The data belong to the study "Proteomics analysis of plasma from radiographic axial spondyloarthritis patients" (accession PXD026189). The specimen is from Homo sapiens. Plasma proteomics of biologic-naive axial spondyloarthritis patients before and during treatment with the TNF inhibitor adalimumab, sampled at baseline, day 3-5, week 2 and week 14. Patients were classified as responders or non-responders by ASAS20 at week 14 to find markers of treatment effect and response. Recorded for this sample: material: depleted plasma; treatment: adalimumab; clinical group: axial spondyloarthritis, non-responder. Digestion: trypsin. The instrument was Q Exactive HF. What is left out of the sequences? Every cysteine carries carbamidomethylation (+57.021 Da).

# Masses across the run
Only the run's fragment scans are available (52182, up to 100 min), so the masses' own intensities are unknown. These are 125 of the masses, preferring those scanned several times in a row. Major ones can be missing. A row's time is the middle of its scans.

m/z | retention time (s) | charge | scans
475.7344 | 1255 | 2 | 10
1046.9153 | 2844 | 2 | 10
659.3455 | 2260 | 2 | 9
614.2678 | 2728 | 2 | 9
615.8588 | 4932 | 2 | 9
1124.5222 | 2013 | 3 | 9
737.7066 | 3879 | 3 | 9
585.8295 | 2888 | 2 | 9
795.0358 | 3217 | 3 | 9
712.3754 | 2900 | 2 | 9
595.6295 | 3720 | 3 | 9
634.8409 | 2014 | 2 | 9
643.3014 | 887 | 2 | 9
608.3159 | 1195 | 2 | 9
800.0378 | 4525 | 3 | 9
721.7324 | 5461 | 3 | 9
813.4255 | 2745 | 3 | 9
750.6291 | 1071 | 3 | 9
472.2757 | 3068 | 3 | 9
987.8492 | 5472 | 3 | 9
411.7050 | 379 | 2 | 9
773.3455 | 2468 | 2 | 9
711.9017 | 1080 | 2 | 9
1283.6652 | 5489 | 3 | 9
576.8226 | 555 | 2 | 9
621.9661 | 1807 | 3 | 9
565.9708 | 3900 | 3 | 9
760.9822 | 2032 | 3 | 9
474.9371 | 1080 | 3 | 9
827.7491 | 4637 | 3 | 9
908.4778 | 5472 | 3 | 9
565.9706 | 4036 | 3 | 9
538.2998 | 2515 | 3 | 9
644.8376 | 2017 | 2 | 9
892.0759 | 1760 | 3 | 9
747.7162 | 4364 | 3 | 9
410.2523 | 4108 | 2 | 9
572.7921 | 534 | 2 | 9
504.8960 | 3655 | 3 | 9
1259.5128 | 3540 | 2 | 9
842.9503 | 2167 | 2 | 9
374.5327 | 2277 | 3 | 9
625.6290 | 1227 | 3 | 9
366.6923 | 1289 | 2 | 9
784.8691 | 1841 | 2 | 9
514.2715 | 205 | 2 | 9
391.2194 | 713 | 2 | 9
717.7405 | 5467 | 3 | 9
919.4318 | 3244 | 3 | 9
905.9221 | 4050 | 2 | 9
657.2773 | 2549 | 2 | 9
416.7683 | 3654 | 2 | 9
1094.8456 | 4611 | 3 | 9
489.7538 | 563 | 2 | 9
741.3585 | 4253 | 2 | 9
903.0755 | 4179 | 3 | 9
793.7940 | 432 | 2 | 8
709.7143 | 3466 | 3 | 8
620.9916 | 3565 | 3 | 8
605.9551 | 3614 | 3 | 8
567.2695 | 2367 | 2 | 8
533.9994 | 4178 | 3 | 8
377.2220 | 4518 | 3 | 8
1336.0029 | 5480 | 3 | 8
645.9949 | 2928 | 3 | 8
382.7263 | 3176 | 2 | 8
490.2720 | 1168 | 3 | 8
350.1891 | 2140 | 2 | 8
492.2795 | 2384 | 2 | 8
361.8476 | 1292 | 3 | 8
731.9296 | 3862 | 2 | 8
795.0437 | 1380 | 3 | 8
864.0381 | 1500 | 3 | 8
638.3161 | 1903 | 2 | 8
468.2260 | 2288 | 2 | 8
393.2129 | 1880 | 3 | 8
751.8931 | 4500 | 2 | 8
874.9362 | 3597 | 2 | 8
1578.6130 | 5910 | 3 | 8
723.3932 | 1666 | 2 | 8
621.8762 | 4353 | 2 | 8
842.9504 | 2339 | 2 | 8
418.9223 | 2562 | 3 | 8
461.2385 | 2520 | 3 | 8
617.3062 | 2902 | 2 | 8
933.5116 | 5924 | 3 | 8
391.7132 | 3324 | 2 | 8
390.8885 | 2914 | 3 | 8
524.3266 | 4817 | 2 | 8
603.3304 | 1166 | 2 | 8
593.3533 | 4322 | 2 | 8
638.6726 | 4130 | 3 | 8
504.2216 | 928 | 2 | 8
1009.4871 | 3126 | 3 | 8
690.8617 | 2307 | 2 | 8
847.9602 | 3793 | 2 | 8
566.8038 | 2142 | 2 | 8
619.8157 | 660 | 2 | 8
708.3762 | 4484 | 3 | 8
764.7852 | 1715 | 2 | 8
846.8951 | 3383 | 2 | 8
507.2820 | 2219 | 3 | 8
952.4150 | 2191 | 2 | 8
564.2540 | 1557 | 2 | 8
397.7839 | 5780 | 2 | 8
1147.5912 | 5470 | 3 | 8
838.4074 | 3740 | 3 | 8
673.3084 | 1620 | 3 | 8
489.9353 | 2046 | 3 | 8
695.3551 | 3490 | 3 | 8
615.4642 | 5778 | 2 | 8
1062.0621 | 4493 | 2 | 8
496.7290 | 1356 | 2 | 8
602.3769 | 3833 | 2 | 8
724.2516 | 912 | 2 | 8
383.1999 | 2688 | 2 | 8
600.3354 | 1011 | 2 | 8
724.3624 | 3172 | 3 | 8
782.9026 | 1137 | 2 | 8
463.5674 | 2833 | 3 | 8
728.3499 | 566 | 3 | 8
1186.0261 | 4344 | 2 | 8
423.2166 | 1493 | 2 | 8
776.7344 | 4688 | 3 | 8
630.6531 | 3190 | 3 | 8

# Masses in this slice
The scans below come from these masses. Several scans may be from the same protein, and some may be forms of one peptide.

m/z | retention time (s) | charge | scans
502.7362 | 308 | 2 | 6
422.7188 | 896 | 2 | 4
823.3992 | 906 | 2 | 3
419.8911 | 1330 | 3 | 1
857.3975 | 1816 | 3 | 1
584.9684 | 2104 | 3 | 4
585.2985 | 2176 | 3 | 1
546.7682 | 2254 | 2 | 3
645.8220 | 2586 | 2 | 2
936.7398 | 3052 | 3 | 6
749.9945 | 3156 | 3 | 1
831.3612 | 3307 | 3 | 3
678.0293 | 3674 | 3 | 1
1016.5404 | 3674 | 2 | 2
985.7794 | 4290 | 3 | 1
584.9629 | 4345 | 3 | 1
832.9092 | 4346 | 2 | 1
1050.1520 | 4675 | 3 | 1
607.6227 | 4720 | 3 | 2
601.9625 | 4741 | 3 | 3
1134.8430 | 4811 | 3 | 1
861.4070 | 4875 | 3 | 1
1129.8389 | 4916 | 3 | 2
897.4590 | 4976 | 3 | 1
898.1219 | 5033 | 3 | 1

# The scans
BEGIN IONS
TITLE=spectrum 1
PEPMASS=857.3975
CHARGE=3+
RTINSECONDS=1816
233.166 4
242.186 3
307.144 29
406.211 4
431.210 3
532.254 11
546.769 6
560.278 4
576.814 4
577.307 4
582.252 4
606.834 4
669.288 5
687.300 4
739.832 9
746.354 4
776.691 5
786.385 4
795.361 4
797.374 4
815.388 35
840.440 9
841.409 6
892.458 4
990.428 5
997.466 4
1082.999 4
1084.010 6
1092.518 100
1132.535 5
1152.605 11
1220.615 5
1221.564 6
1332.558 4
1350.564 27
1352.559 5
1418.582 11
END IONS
Proposed sequence: KDCKDVDECSLKPSICGTAVCK - high, 90%
Source protein: Vitamin K-dependent protein S (PROS1, P07225)
Marked peaks: 1092.518 [y10] | 307.144 [y2] | 1350.564 [b11] | 532.254 [b4] | 739.832 [b12²⁺] | 1084.010 [y19²⁺] | 546.769 [y10²⁺] | 1221.564 [y21²⁺] | 1132.535 [b20²⁺] | 1220.615 [y11] | 990.428 [b8] | 746.354 [b6] | 1332.558 [b11-H2O] | 1082.999 [b19²⁺] | 795.361 [y7] | 406.211 [y3] | 560.278 [y5-H2O] | 242.186 [internal-LK]

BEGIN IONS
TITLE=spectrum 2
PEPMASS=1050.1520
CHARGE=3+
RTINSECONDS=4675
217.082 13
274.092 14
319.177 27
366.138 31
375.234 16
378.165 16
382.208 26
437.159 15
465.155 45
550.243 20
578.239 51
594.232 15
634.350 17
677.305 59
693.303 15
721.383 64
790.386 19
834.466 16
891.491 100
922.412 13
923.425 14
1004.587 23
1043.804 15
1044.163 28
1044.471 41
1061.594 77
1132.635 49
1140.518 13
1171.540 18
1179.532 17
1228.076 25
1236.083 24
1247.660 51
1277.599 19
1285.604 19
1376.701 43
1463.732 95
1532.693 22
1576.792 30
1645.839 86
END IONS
Proposed sequence: no reliable match

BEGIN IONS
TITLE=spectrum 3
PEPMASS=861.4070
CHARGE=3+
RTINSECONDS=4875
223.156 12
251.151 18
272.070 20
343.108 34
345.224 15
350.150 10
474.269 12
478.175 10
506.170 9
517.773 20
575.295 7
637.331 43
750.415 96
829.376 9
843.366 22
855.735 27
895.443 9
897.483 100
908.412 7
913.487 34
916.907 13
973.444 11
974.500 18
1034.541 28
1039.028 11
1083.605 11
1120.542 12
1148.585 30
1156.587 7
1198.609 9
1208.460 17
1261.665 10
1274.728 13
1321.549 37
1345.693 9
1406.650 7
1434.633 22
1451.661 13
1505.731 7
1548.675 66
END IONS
Proposed sequence: CQ[Ammonia-loss]AYESNRESLLNHFLYEVAR - moderate, 75% / anything else - very low, 25%
Source protein: Afamin (AFM, P43652), if the peptide is right
Marked peaks: 897.483 [y7] | 750.415 [y6] | 1548.675 [b13] | 637.331 [y5] | 1321.549 [b11] | 343.108 [b3] | 1148.585 [y9] | 1034.541 [y8] | 855.735 [prec-NH3³⁺] | 843.366 [b14²⁺] | 1434.633 [b12] | 272.070 [b2] | 517.773 [y8²⁺] | 974.500 [y16²⁺] | 1208.460 [b10] | 345.224 [y3] | 916.907 [b15²⁺] | 474.269 [y4] | 973.444 [b16²⁺] | 1039.028 [y17²⁺] | 1261.665 [y10] | 478.175 [a4] | 506.170 [b4]

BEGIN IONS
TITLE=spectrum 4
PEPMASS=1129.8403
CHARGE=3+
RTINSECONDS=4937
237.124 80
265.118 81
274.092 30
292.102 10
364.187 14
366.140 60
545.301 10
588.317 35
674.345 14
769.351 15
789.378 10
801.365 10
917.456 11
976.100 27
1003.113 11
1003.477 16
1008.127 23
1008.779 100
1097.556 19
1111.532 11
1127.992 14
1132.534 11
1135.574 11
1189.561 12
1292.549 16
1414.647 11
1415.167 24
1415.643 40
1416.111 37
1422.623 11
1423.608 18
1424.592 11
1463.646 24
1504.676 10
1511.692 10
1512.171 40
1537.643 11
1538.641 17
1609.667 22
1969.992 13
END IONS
Proposed sequence: TYVPPPFSQDLFTFHADMCQ[Deamidated]SQNEELQR via the M+1 peak - high, 90%
Source protein: Afamin (AFM, P43652)
Marked peaks: 265.118 [b2] | 237.124 [a2] | 1512.171 [y25²⁺] | 1463.646 [y24²⁺] | 1609.667 [y13] | 1423.608 [y11] | 1538.641 [y12] | 1003.477 [y8] | 1292.549 [y10] | 1127.992 [b19²⁺] | 364.187 [b3] | 674.345 [y5] | 1132.534 [b10] | 545.301 [y4]

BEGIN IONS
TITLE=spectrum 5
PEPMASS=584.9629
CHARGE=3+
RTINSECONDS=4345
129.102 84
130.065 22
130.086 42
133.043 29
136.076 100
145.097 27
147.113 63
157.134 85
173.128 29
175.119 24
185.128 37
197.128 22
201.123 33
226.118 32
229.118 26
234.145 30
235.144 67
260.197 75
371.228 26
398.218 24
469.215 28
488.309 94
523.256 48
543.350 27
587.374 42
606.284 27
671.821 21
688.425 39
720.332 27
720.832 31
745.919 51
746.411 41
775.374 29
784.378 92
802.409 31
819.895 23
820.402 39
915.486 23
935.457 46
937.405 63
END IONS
Proposed sequence: LEKHYLDINTVLEK with a calcium ion in place of two protons (+37.947 Da); the site is not settled - low, 40% / anything else - low, 60%
Source protein: E3 ubiquitin-protein ligase RNF213 (RNF213, Q63HN8), if the peptide is right
Marked peaks: 136.076 [imm(Y)] | 488.309 [y4] | 129.102 [y1-H2O] | 937.405 [b7] | 147.113 [y1] | 130.086 [y1-NH3] | 820.402 [y13²⁺] | 469.215 [b7²⁺] | 371.228 [b3]

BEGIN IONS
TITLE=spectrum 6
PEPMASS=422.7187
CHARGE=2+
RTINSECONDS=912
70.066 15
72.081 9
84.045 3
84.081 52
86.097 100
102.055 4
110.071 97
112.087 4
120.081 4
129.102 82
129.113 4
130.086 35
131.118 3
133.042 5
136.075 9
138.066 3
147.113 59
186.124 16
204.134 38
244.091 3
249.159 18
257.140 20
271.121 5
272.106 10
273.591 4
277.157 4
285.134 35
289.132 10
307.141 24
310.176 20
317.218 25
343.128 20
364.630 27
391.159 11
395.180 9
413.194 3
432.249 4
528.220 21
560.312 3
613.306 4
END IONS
Proposed sequence: HFQN[Deamidated]LGK - very high, 99%
Source protein: Afamin (AFM, P43652)
Marked peaks: 86.097 [imm(L/I)] | 110.071 [imm(H)] | 129.102 [y1-H2O] | 147.113 [y1] | 84.081 [imm(K-NH3)] | 204.134 [y2] | 130.086 [y1-NH3] | 285.134 [b2] | 317.218 [y3] | 528.220 [b4] | 257.140 [a2] | 186.124 [y2-H2O] | 391.159 [internal-FQN[Deamidated]] | 395.180 [b3-H2O] | 120.081 [imm(F)] | 432.249 [y4] | 413.194 [b3] | 84.045 [imm(Q-NH3)] | 560.312 [y5] | 244.091 [internal-QN[Deamidated]]

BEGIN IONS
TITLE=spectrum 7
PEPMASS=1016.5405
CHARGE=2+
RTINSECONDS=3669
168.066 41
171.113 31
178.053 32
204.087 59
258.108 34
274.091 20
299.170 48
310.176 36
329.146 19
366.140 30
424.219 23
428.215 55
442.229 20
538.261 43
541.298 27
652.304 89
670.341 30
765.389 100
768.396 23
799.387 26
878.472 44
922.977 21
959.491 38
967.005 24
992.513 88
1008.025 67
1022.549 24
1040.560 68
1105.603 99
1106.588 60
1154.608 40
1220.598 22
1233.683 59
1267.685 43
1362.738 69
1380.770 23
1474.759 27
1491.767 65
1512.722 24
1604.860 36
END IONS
Proposed sequence: VAQELEEKLNILNNNYK - very high, 99%
Source protein: Apolipoprotein L1 (APOL1, O14791)
Marked peaks: 765.389 [y6] | 1105.603 [y9] | 652.304 [y5] | 992.513 [y8] | 1362.738 [y11] | 1040.560 [b9] | 1008.025 [prec-NH3²⁺] | 1491.767 [y12] | 1233.683 [y10] | 428.215 [b4] | 299.170 [b3] | 878.472 [y7] | 538.261 [y4] | 1267.685 [b11] | 1154.608 [b10] | 310.176 [y2] | 1604.860 [y13] | 258.108 [internal-QE] | 171.113 [b2] | 670.341 [b6] | 541.298 [b5] | 1474.759 [y12-NH3] | 799.387 [b7] | 967.005 [y16²⁺] | 1022.549 [b9-H2O] | 424.219 [y3] | 1380.770 [b12] | 922.977 [y15-NH3²⁺] | 442.229 [internal-AQEL] | 329.146 [internal-AQE]

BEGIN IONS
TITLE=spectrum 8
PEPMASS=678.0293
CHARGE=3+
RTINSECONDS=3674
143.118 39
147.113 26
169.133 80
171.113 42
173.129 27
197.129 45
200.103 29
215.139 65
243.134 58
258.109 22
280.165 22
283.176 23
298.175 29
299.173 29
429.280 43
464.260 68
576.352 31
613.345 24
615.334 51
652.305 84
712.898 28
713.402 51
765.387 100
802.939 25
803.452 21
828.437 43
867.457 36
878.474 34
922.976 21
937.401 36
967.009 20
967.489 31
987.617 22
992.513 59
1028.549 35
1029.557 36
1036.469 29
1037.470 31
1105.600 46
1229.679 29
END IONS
The same neutral mass as scan 7, at another charge and at about the same time. Shared peaks include that scan's b2, b3, y5, y6, y7, y8, y9 and y16²⁺.
Proposed sequence: VAQELEEKLNILNNNYK - very high, 99%
Source protein: Apolipoprotein L1 (APOL1, O14791)
Marked peaks: 765.387 [y6] | 652.305 [y5] | 992.513 [y8] | 1105.600 [y9] | 171.113 [b2] | 143.118 [a2] | 867.457 [y14²⁺] | 878.474 [y7] | 299.173 [b3] | 147.113 [y1] | 802.939 [y13²⁺] | 922.976 [y15-NH3²⁺] | 967.009 [y16²⁺]

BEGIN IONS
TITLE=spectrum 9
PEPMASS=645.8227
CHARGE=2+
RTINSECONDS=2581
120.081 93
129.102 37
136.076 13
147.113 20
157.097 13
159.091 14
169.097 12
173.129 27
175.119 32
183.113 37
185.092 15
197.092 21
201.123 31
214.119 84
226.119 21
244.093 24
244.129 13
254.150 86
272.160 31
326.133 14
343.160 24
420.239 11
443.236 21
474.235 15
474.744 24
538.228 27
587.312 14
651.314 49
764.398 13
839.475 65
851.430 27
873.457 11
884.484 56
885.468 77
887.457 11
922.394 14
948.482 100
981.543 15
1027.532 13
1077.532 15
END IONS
Proposed sequence: VNEPSILEM[Oxidation]SR - very high, 99%
Source protein: Apolipoprotein L1 (APOL1, O14791)
Marked peaks: 948.482 [y8] | 214.119 [b2] | 884.484 [y8-CH4SO] | 651.314 [y5] | 175.119 [y1] | 538.228 [y4] | 851.430 [y7] | 343.160 [b3] | 474.744 [y8²⁺] | 197.092 [b2-NH3] | 1077.532 [y9] | 474.235 [y4-CH4SO] | 326.133 [b3-NH3] | 587.312 [y5-CH4SO] | 764.398 [y6]

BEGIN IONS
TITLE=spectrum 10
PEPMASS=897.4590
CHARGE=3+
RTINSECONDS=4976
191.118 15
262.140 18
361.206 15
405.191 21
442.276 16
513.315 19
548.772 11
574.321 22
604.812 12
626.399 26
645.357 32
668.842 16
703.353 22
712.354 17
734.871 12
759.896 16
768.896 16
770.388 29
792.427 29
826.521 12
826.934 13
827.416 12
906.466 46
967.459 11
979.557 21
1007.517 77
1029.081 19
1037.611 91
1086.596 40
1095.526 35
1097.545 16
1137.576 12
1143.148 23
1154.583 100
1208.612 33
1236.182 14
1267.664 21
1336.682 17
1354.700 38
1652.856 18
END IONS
Proposed sequence: LKHELTDEELQSLFTNFANVVDK - very high, 99%
Source protein: Afamin (AFM, P43652)
Marked peaks: 1154.583 [y10] | 1007.517 [y9] | 906.466 [y8] | 1354.700 [y12] | 1095.526 [b9] | 1208.612 [b10] | 645.357 [y6] | 792.427 [y7] | 703.353 [b12-H2O²⁺] | 574.321 [y5] | 1267.664 [y11] | 262.140 [y2] | 712.354 [b12²⁺] | 1336.682 [b11] | 759.896 [b13-H2O²⁺] | 668.842 [b11²⁺] | 768.896 [b13²⁺] | 361.206 [y3] | 604.812 [b10²⁺]
Probable second peptide in the scan: AFWLDVSHNRLEALPNSLLAPLGR [z=3] - 405.191 [b3] | 442.276 [y4] | 513.315 [y5] | 626.399 [y6] | 1037.611 [y10] | 1652.856 [b14]

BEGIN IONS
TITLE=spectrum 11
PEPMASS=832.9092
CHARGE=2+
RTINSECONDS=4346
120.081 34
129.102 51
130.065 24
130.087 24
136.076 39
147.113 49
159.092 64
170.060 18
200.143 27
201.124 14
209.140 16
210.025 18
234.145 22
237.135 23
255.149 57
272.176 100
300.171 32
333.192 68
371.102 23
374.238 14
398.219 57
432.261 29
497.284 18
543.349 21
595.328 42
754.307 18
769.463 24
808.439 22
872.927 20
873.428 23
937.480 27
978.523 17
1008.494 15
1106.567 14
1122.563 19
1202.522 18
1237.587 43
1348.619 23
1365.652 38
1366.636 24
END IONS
Proposed sequence: WLQDNAENVYVWK - very high, 99%
Source protein: Platelet glycoprotein Ib alpha chain (GP1BA, P07359)
Marked peaks: 272.176 [a2] | 333.192 [y2] | 159.092 [imm(W)] | 129.102 [y1-H2O] | 147.113 [y1] | 1237.587 [y10] | 595.328 [y4] | 136.076 [imm(Y)] | 1365.652 [y11] | 300.171 [b2] | 432.261 [y3] | 937.480 [y7] | 130.087 [y1-NH3] | 1348.619 [y11-NH3] | 808.439 [y6] | 1122.563 [y9]

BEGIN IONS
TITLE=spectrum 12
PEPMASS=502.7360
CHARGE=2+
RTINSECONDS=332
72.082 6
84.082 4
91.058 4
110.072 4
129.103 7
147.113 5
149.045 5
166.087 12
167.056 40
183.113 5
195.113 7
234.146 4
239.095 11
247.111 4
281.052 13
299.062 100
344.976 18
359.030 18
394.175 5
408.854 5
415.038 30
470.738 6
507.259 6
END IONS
Proposed sequence: VM[Oxidation]NHICSK - high, 90%
Source protein: Afamin (AFM, P43652)
Marked peaks: 129.103 [y1-H2O] | 507.259 [y4] | 470.738 [prec-CH4SO²⁺] | 72.082 [imm(V)] | 394.175 [y3] | 147.113 [y1] | 183.113 [b2-CH4SO] | 247.111 [b2] | 110.072 [imm(H)] | 234.146 [y2] | 84.082 [imm(K-NH3)]

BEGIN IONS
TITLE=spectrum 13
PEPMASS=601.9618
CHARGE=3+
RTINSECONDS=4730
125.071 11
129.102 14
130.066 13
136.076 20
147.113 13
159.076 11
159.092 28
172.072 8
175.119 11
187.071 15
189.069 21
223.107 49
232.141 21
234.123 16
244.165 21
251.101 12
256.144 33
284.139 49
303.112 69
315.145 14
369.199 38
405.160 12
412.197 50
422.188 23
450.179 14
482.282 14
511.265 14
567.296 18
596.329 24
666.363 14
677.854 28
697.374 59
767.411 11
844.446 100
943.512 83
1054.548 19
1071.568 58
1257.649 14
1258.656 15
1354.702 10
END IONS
Proposed sequence: MGNFPWQVFTNIHGR - very high, 99%
Source protein: Complement C1r subcomponent (C1R, P00736)
Marked peaks: 844.446 [y7] | 943.512 [y8] | 303.112 [b3] | 697.374 [y6] | 1071.568 [y9] | 412.197 [internal-PWQ] | 284.139 [internal-PW] | 369.199 [y3] | 256.144 [internal-PW-CO] | 159.092 [imm(W)] | 677.854 [y11²⁺] | 596.329 [y5] | 422.188 [a4] | 189.069 [b2] | 232.141 [y2] | 1054.548 [y9-NH3] | 1258.656 [y10 13C] | 511.265 [internal-PWQV] | 1257.649 [y10] | 482.282 [y4] | 450.179 [b4] | 315.145 [internal-WQ] | 175.119 [y1] | 1354.702 [y11] | 172.072 [internal-GN]

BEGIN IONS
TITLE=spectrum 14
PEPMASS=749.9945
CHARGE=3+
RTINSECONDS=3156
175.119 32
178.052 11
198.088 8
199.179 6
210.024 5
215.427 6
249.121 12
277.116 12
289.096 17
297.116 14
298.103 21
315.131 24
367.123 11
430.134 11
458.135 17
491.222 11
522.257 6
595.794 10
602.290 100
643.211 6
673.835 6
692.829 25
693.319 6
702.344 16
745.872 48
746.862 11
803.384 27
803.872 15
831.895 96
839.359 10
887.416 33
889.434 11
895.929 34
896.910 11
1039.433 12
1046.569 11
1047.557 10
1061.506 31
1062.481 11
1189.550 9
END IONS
Proposed sequence: [Gln->pyro-Glu]-QDACQGDSGGVFAVRDPNTDR - very high, 99%
Source protein: Complement C1r subcomponent (C1R, P00736)
Marked peaks: 602.290 [y5] | 831.895 [y16²⁺] | 745.872 [y14²⁺] | 895.929 [y17²⁺] | 887.416 [y17-NH3²⁺] | 175.119 [y1] | 803.384 [y15²⁺] | 298.103 [b3] | 289.096 [internal-CQ] | 458.135 [b4] | 702.344 [y13²⁺] | 595.794 [y10²⁺] | 673.835 [y12²⁺] | 522.257 [y9²⁺] | 643.211 [b6]

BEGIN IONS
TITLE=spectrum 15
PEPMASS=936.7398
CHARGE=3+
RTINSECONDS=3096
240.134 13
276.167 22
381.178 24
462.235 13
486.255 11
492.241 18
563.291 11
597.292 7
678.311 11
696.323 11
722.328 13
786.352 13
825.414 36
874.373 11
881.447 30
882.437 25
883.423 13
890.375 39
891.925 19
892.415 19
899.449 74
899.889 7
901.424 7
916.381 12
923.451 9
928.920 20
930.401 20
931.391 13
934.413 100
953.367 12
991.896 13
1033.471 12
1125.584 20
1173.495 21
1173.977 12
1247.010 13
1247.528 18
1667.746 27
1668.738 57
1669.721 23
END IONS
Proposed sequence: EGKFTDSEN[Deamidated]VCQERDADPDTFFAK via the M+1 peak - low, 40% / EGKFTDSENVCQ[Deamidated]ERDADPDTFFAK via the M+1 peak - very low, 15% / anything else - low, 45%
Source protein: Afamin (AFM, P43652), if the peptide is right
Marked peaks (best match): 890.375 [b15-NH3²⁺] | 825.414 [y7] | 1173.495 [y20²⁺] | 930.401 [prec-H2O³⁺] | 1247.010 [y21²⁺] | 462.235 [b4] | 991.896 [b17²⁺] | 563.291 [b5] | 678.311 [b6]

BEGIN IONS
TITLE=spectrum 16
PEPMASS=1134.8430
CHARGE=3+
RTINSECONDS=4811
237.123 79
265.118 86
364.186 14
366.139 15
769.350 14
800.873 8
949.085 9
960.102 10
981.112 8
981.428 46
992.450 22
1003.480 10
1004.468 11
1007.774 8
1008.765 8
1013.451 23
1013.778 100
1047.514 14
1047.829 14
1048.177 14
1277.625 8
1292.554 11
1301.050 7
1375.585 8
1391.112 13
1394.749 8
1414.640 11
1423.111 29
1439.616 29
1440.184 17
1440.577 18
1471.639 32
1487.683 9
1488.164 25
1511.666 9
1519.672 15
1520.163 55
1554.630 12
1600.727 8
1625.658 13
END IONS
Proposed sequence: TYVPPPFSQDLFTFHADM[Oxidation]CQ[Deamidated]SQNEELQR - very low, 35% / TYVPPPFSQDLFTFHADM[Oxidation]CQSQNEELQ[Deamidated]R - very low, 20% / TYVPPPFSQDLFTFHADM[Oxidation]CQSQ[Deamidated]NEELQR - very low, 20% / TYVPPPFSQDLFTFHADM[Oxidation]CQSQN[Deamidated]EELQR - very low, 15%
Source protein: Afamin (AFM, P43652)
Marked peaks (best match): 1013.778 [y25³⁺] | 265.118 [b2] | 237.123 [a2] | 1520.163 [y25²⁺] | 1471.639 [y24²⁺] | 1423.111 [y23²⁺] | 1488.164 [y25-CH4SO²⁺] | 364.186 [b3] | 1391.112 [y23-CH4SO²⁺] | 1625.658 [y13] | 1292.554 [y10] | 1003.480 [y8] | 1375.585 [y11-CH4SO] | 1301.050 [y21²⁺]

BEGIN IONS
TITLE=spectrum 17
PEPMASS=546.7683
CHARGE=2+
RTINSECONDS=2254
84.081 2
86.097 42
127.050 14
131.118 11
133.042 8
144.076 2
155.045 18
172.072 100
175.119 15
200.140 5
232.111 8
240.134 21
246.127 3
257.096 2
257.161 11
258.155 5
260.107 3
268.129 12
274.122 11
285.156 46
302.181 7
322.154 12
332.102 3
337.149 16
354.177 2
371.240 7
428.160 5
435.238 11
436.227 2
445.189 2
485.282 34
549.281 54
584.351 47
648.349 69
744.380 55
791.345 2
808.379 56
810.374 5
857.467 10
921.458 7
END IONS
Proposed sequence: GNLCVNLM[Oxidation]R - very high, 99%
Source protein: Complement C1q subcomponent subunit B (C1QB, P02746)
Marked peaks: 172.072 [b2] | 648.349 [y5] | 808.379 [y6] | 744.380 [y6-CH4SO] | 549.281 [y4] | 584.351 [y5-CH4SO] | 285.156 [b3] | 86.097 [imm(L/I)] | 485.282 [y4-CH4SO] | 155.045 [b2-NH3] | 175.119 [y1] | 322.154 [y2] | 268.129 [b3-NH3] | 257.161 [a3] | 274.122 [internal-LC] | 435.238 [y3] | 857.467 [y7-CH4SO] | 232.111 [internal-CV-CO] | 133.042 [imm(C(cam))] | 921.458 [y7] | 371.240 [y3-CH4SO] | 428.160 [b4-NH3] | 258.155 [y2-CH4SO] | 246.127 [internal-LC-CO] | 260.107 [internal-CV] | 144.076 [a2] | 791.345 [y6-NH3] | 445.189 [b4]

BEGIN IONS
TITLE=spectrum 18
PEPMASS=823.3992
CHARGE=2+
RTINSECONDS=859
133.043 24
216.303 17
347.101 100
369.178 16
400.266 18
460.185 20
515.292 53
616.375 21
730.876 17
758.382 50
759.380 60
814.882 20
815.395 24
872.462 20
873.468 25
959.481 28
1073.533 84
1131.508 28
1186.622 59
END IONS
Proposed sequence: GQ[Deamidated]CIINSNKDDRPK - very high, 98%
Source protein: Afamin (AFM, P43652)
Marked peaks: 347.101 [b3] | 1073.533 [y9] | 1186.622 [y10] | 515.292 [y4] | 1131.508 [b10] | 959.481 [y8] | 133.043 [imm(C(cam))] | 460.185 [b4] | 872.462 [y7] | 814.882 [prec-NH3²⁺] | 400.266 [y3]

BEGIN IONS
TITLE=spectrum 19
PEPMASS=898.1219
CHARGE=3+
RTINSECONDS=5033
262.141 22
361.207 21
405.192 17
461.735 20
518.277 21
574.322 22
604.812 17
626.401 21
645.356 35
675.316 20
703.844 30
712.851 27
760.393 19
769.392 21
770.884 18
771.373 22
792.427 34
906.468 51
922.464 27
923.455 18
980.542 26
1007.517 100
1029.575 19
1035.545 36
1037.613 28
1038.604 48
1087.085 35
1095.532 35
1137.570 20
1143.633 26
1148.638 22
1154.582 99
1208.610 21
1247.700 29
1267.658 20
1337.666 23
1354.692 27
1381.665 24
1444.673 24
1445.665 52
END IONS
Proposed sequence: LKHELTDEELQ[Deamidated]SLFTNFANVVDK via the M+1 peak - high, 90%
Source protein: Afamin (AFM, P43652)
Marked peaks: 1007.517 [y9] | 1154.582 [y10] | 906.468 [y8] | 1095.532 [b9] | 645.356 [y6] | 792.427 [y7] | 703.844 [b12-H2O²⁺] | 712.851 [b12²⁺] | 1354.692 [y12] | 1337.666 [b11] | 574.322 [y5] | 262.141 [y2] | 769.392 [b13²⁺] | 1208.610 [b10] | 361.207 [y3] | 1267.658 [y11] | 1137.570 [y10-NH3] | 760.393 [b13-H2O²⁺] | 604.812 [b10²⁺]

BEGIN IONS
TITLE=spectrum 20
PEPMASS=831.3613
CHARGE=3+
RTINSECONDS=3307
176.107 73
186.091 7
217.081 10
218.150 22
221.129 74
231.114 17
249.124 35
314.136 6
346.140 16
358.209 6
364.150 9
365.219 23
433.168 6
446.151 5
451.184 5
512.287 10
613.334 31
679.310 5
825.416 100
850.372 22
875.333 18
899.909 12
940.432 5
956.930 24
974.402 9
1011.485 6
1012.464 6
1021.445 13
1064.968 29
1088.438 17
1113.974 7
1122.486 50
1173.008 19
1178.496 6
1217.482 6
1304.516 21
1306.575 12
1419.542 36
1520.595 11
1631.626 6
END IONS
Proposed sequence: FTDSENVCQERDADPDTFFAK - very high, 99%
Source protein: Afamin (AFM, P43652)
Marked peaks: 825.416 [y7] | 221.129 [a2] | 1122.486 [y19²⁺] | 249.124 [b2] | 613.334 [y5] | 1064.968 [y18²⁺] | 956.930 [y16²⁺] | 365.219 [y3] | 850.372 [y14²⁺] | 218.150 [y2] | 1173.008 [y20²⁺] | 231.114 [b2-H2O] | 346.140 [b3-H2O] | 1021.445 [y17²⁺] | 899.909 [y15²⁺] | 217.081 [internal-TD] | 512.287 [y4] | 364.150 [b3] | 1113.974 [y19-NH3²⁺] | 1011.485 [y9] | 433.168 [b4-H2O] | 314.136 [internal-PDT] | 451.184 [b4] | 446.151 [internal-DSEN] | 679.310 [internal-PDTFFA]

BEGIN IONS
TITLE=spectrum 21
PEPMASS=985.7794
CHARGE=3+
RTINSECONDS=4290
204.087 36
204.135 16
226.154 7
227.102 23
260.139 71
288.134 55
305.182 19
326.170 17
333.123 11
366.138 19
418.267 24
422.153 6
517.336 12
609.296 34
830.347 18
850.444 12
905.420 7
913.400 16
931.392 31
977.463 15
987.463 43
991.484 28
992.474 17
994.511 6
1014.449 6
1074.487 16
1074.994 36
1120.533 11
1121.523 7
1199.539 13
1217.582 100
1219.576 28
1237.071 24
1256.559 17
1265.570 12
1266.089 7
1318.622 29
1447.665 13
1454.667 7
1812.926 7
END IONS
Proposed sequence: TW[Dioxidation]YPEVPKCEWETPEGCEQVLTGK - very low, 25% / anything else - moderate, 75%
Source protein: C4b-binding protein alpha chain (C4BPA, P04003), if the peptide is right
Marked peaks: 1217.582 [y11] | 1074.994 [y18²⁺ 13C] | 609.296 [y11²⁺] | 1318.622 [y12] | 991.484 [y9] | 418.267 [y4] | 1237.071 [y21²⁺] | 305.182 [y3] | 830.347 [internal-PKCEWE] | 326.170 [internal-PEV] | 1074.487 [y18²⁺] | 204.135 [y2] | 1447.665 [y13] | 517.336 [y5] | 1120.533 [y10]

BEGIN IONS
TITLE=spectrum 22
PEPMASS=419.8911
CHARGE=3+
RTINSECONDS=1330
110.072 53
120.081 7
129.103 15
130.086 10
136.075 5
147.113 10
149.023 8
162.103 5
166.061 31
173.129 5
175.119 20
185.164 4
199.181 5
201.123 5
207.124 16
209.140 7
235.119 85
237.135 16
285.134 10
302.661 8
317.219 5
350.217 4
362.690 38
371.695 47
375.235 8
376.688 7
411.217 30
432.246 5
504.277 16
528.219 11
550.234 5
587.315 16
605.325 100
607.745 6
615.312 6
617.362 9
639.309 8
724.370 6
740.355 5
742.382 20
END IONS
Relative to scan 6, this peptide measures about 413.23 Da heavier. Recurring here: that scan's b2, b4 and y1. Shifted by that mass: scan 6's y2 to 617.362 (y6 here).
Proposed sequence: HFQN[Deamidated]LGKDGLK - low, 50% / HFQ[Deamidated]NLGKDGLK - very low, 35%
Source protein: Afamin (AFM, P43652)
Marked peaks (best match): 110.072 [imm(H)] | 129.103 [y1-H2O] | 528.219 [b4] | 147.113 [y1] | 285.134 [b2] | 130.086 [y1-NH3] | 617.362 [y6] | 120.081 [imm(F)] | 317.219 [y3] | 432.246 [y4]

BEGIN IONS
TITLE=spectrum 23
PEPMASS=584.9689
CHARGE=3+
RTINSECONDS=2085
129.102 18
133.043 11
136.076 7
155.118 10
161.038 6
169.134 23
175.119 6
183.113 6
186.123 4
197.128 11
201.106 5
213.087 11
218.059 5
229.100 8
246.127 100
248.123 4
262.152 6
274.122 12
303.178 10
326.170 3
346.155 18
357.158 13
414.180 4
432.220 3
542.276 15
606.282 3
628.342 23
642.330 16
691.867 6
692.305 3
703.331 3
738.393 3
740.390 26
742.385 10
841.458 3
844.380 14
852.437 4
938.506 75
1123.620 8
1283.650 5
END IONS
Proposed sequence: CLPVCGKPVNPVEQR - very high, 99%
Source protein: Complement C1r subcomponent (C1R, P00736)
Marked peaks: 246.127 [a2] | 938.506 [y8] | 740.390 [y13²⁺] | 628.342 [y5] | 169.134 [internal-PV-CO] | 346.155 [internal-CGK] | 642.330 [y11²⁺] | 542.276 [internal-PVCGK] | 357.158 [internal-PVC] | 274.122 [b2] | 197.128 [internal-PV] | 133.043 [a1] | 742.385 [y6] | 303.178 [y2] | 1123.620 [y10] | 691.867 [y12²⁺] | 175.119 [y1] | 218.059 [internal-CG] | 1283.650 [y11] | 186.123 [internal-GK] | 414.180 [internal-PVCG] | 432.220 [y3] | 841.458 [y7] | 326.170 [internal-PVE]

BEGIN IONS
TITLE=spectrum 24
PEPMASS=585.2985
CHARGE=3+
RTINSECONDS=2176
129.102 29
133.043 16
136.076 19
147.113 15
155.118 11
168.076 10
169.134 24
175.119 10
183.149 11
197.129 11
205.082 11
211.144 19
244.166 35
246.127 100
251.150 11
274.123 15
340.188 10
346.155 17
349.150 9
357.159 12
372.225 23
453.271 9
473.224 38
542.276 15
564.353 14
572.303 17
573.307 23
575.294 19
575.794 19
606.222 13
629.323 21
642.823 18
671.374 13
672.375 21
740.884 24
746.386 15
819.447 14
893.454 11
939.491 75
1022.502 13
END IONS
Against scan 23, this peptide measures about 0.99 Da heavier. Recurring here: that scan's b2 and y1. Moved by the same mass, divided by the ion's charge: that scan's y5 to 629.323, y8 to 939.491, y11²⁺ to 642.823, y13²⁺ to 740.884.
Proposed sequence: CLPVCGKPVNPVEQ[Deamidated]R - low, 60% / anything else - low, 40%
Source protein: Complement C1r subcomponent (C1R, P00736), if the peptide is right
Marked peaks: 246.127 [a2] | 939.491 [y8] | 740.884 [y13²⁺] | 629.323 [y5] | 642.823 [y11²⁺] | 346.155 [internal-CGK] | 133.043 [a1] | 274.123 [b2] | 542.276 [internal-PVCGK] | 357.159 [internal-PVC] | 175.119 [y1]

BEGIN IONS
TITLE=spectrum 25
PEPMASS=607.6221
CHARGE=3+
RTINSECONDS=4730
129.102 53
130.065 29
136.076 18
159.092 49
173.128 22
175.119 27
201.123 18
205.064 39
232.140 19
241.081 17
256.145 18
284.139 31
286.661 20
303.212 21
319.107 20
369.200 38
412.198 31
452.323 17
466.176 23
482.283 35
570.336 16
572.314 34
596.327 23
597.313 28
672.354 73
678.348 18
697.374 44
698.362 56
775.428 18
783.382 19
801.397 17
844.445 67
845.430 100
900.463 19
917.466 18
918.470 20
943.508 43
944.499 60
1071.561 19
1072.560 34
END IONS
Against scan 13, the neutral mass is about 16.98 Da heavier. The peaks in common include that scan's y1, y2, y3, y4, y5, y6, y7 and y8.
Proposed sequence: M[Oxidation]GNFPWQ[Deamidated]VFTNIHGR - low, 60% / M[Oxidation]GNFPWQVFTN[Deamidated]IHGR - very low, 35%
Source protein: Complement C1r subcomponent (C1R, P00736)
Marked peaks (best match): 844.445 [y7] | 159.092 [imm(W)] | 697.374 [y6] | 943.508 [y8] | 205.064 [b2] | 369.200 [y3] | 482.283 [y4] | 1072.560 [y9] | 175.119 [y1] | 596.327 [y5] | 466.176 [b4] | 319.107 [b3] | 232.140 [y2] | 678.348 [y11²⁺]

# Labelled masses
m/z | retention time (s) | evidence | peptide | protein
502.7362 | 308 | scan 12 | VM[Oxidation]NHICSK | AFM
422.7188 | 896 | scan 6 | HFQN[Deamidated]LGK | AFM
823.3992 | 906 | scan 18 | GQ[Deamidated]CIINSNKDDRPK | AFM
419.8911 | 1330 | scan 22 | HFQN[Deamidated]LGKDGLK (site uncertain) | AFM
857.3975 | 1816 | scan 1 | KDCKDVDECSLKPSICGTAVCK | PROS1
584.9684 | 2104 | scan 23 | CLPVCGKPVNPVEQR | C1R
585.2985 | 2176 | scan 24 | CLPVCGKPVNPVEQ[Deamidated]R (uncertain) | C1R, if the peptide is right
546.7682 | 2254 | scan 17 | GNLCVNLM[Oxidation]R | C1QB
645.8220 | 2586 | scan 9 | VNEPSILEM[Oxidation]SR | APOL1
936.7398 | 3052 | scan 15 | EGKFTDSEN[Deamidated]VCQERDADPDTFFAK via the M+1 peak (only a guess) | AFM, if the peptide is right
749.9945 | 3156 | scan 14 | [Gln->pyro-Glu]-QDACQGDSGGVFAVRDPNTDR | C1R
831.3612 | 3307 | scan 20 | FTDSENVCQERDADPDTFFAK | AFM
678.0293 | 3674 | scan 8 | VAQELEEKLNILNNNYK | APOL1
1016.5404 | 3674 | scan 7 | VAQELEEKLNILNNNYK | APOL1
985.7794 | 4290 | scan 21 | TW[Dioxidation]YPEVPKCEWETPEGCEQVLTGK (only a guess) | C4BPA, if the peptide is right
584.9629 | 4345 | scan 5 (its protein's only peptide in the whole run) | LEKHYLDINTVLEK, carrying a calcium ion in place of two protons (+37.947 Da) at an undetermined site (only a guess) | RNF213, if the peptide is right (rests on one peptide)
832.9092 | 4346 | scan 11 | WLQDNAENVYVWK | GP1BA
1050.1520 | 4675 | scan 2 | unknown | -
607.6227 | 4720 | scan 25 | M[Oxidation]GNFPWQ[Deamidated]VFTNIHGR (site uncertain) | C1R
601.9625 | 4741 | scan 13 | MGNFPWQVFTNIHGR | C1R
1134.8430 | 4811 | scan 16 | TYVPPPFSQDLFTFHADM[Oxidation]CQ[Deamidated]SQNEELQR (site uncertain) | AFM
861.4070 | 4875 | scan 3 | CQ[Ammonia-loss]AYESNRESLLNHFLYEVAR (uncertain) | AFM, if the peptide is right
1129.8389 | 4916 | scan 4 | TYVPPPFSQDLFTFHADMCQ[Deamidated]SQNEELQR via the M+1 peak | AFM
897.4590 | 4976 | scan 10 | LKHELTDEELQSLFTNFANVVDK | AFM
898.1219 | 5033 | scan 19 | LKHELTDEELQ[Deamidated]SLFTNFANVVDK via the M+1 peak | AFM

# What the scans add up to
- Scans 4, 6, 10, 12, 16, 18, 19, 20 and 22: 7 peptides of Afamin (AFM, P43652). These scans cover residues 284-291, 311-324, 333-353, 418-428, 518-545 and 557-579 of its 599 residues. Scans 3 and 15 may belong here too.
- Scans 7, 8 and 9: 2 peptides of Apolipoprotein L1 (APOL1, O14791). These scans cover residues 321-331 and 374-390 of its 398 residues.
- Scans 13, 14, 23 and 25: 3 peptides of Complement C1r subcomponent (C1R, P00736). These scans cover residues 447-461, 472-486 and 647-667 of its 705 residues. Scan 24 may belong here too.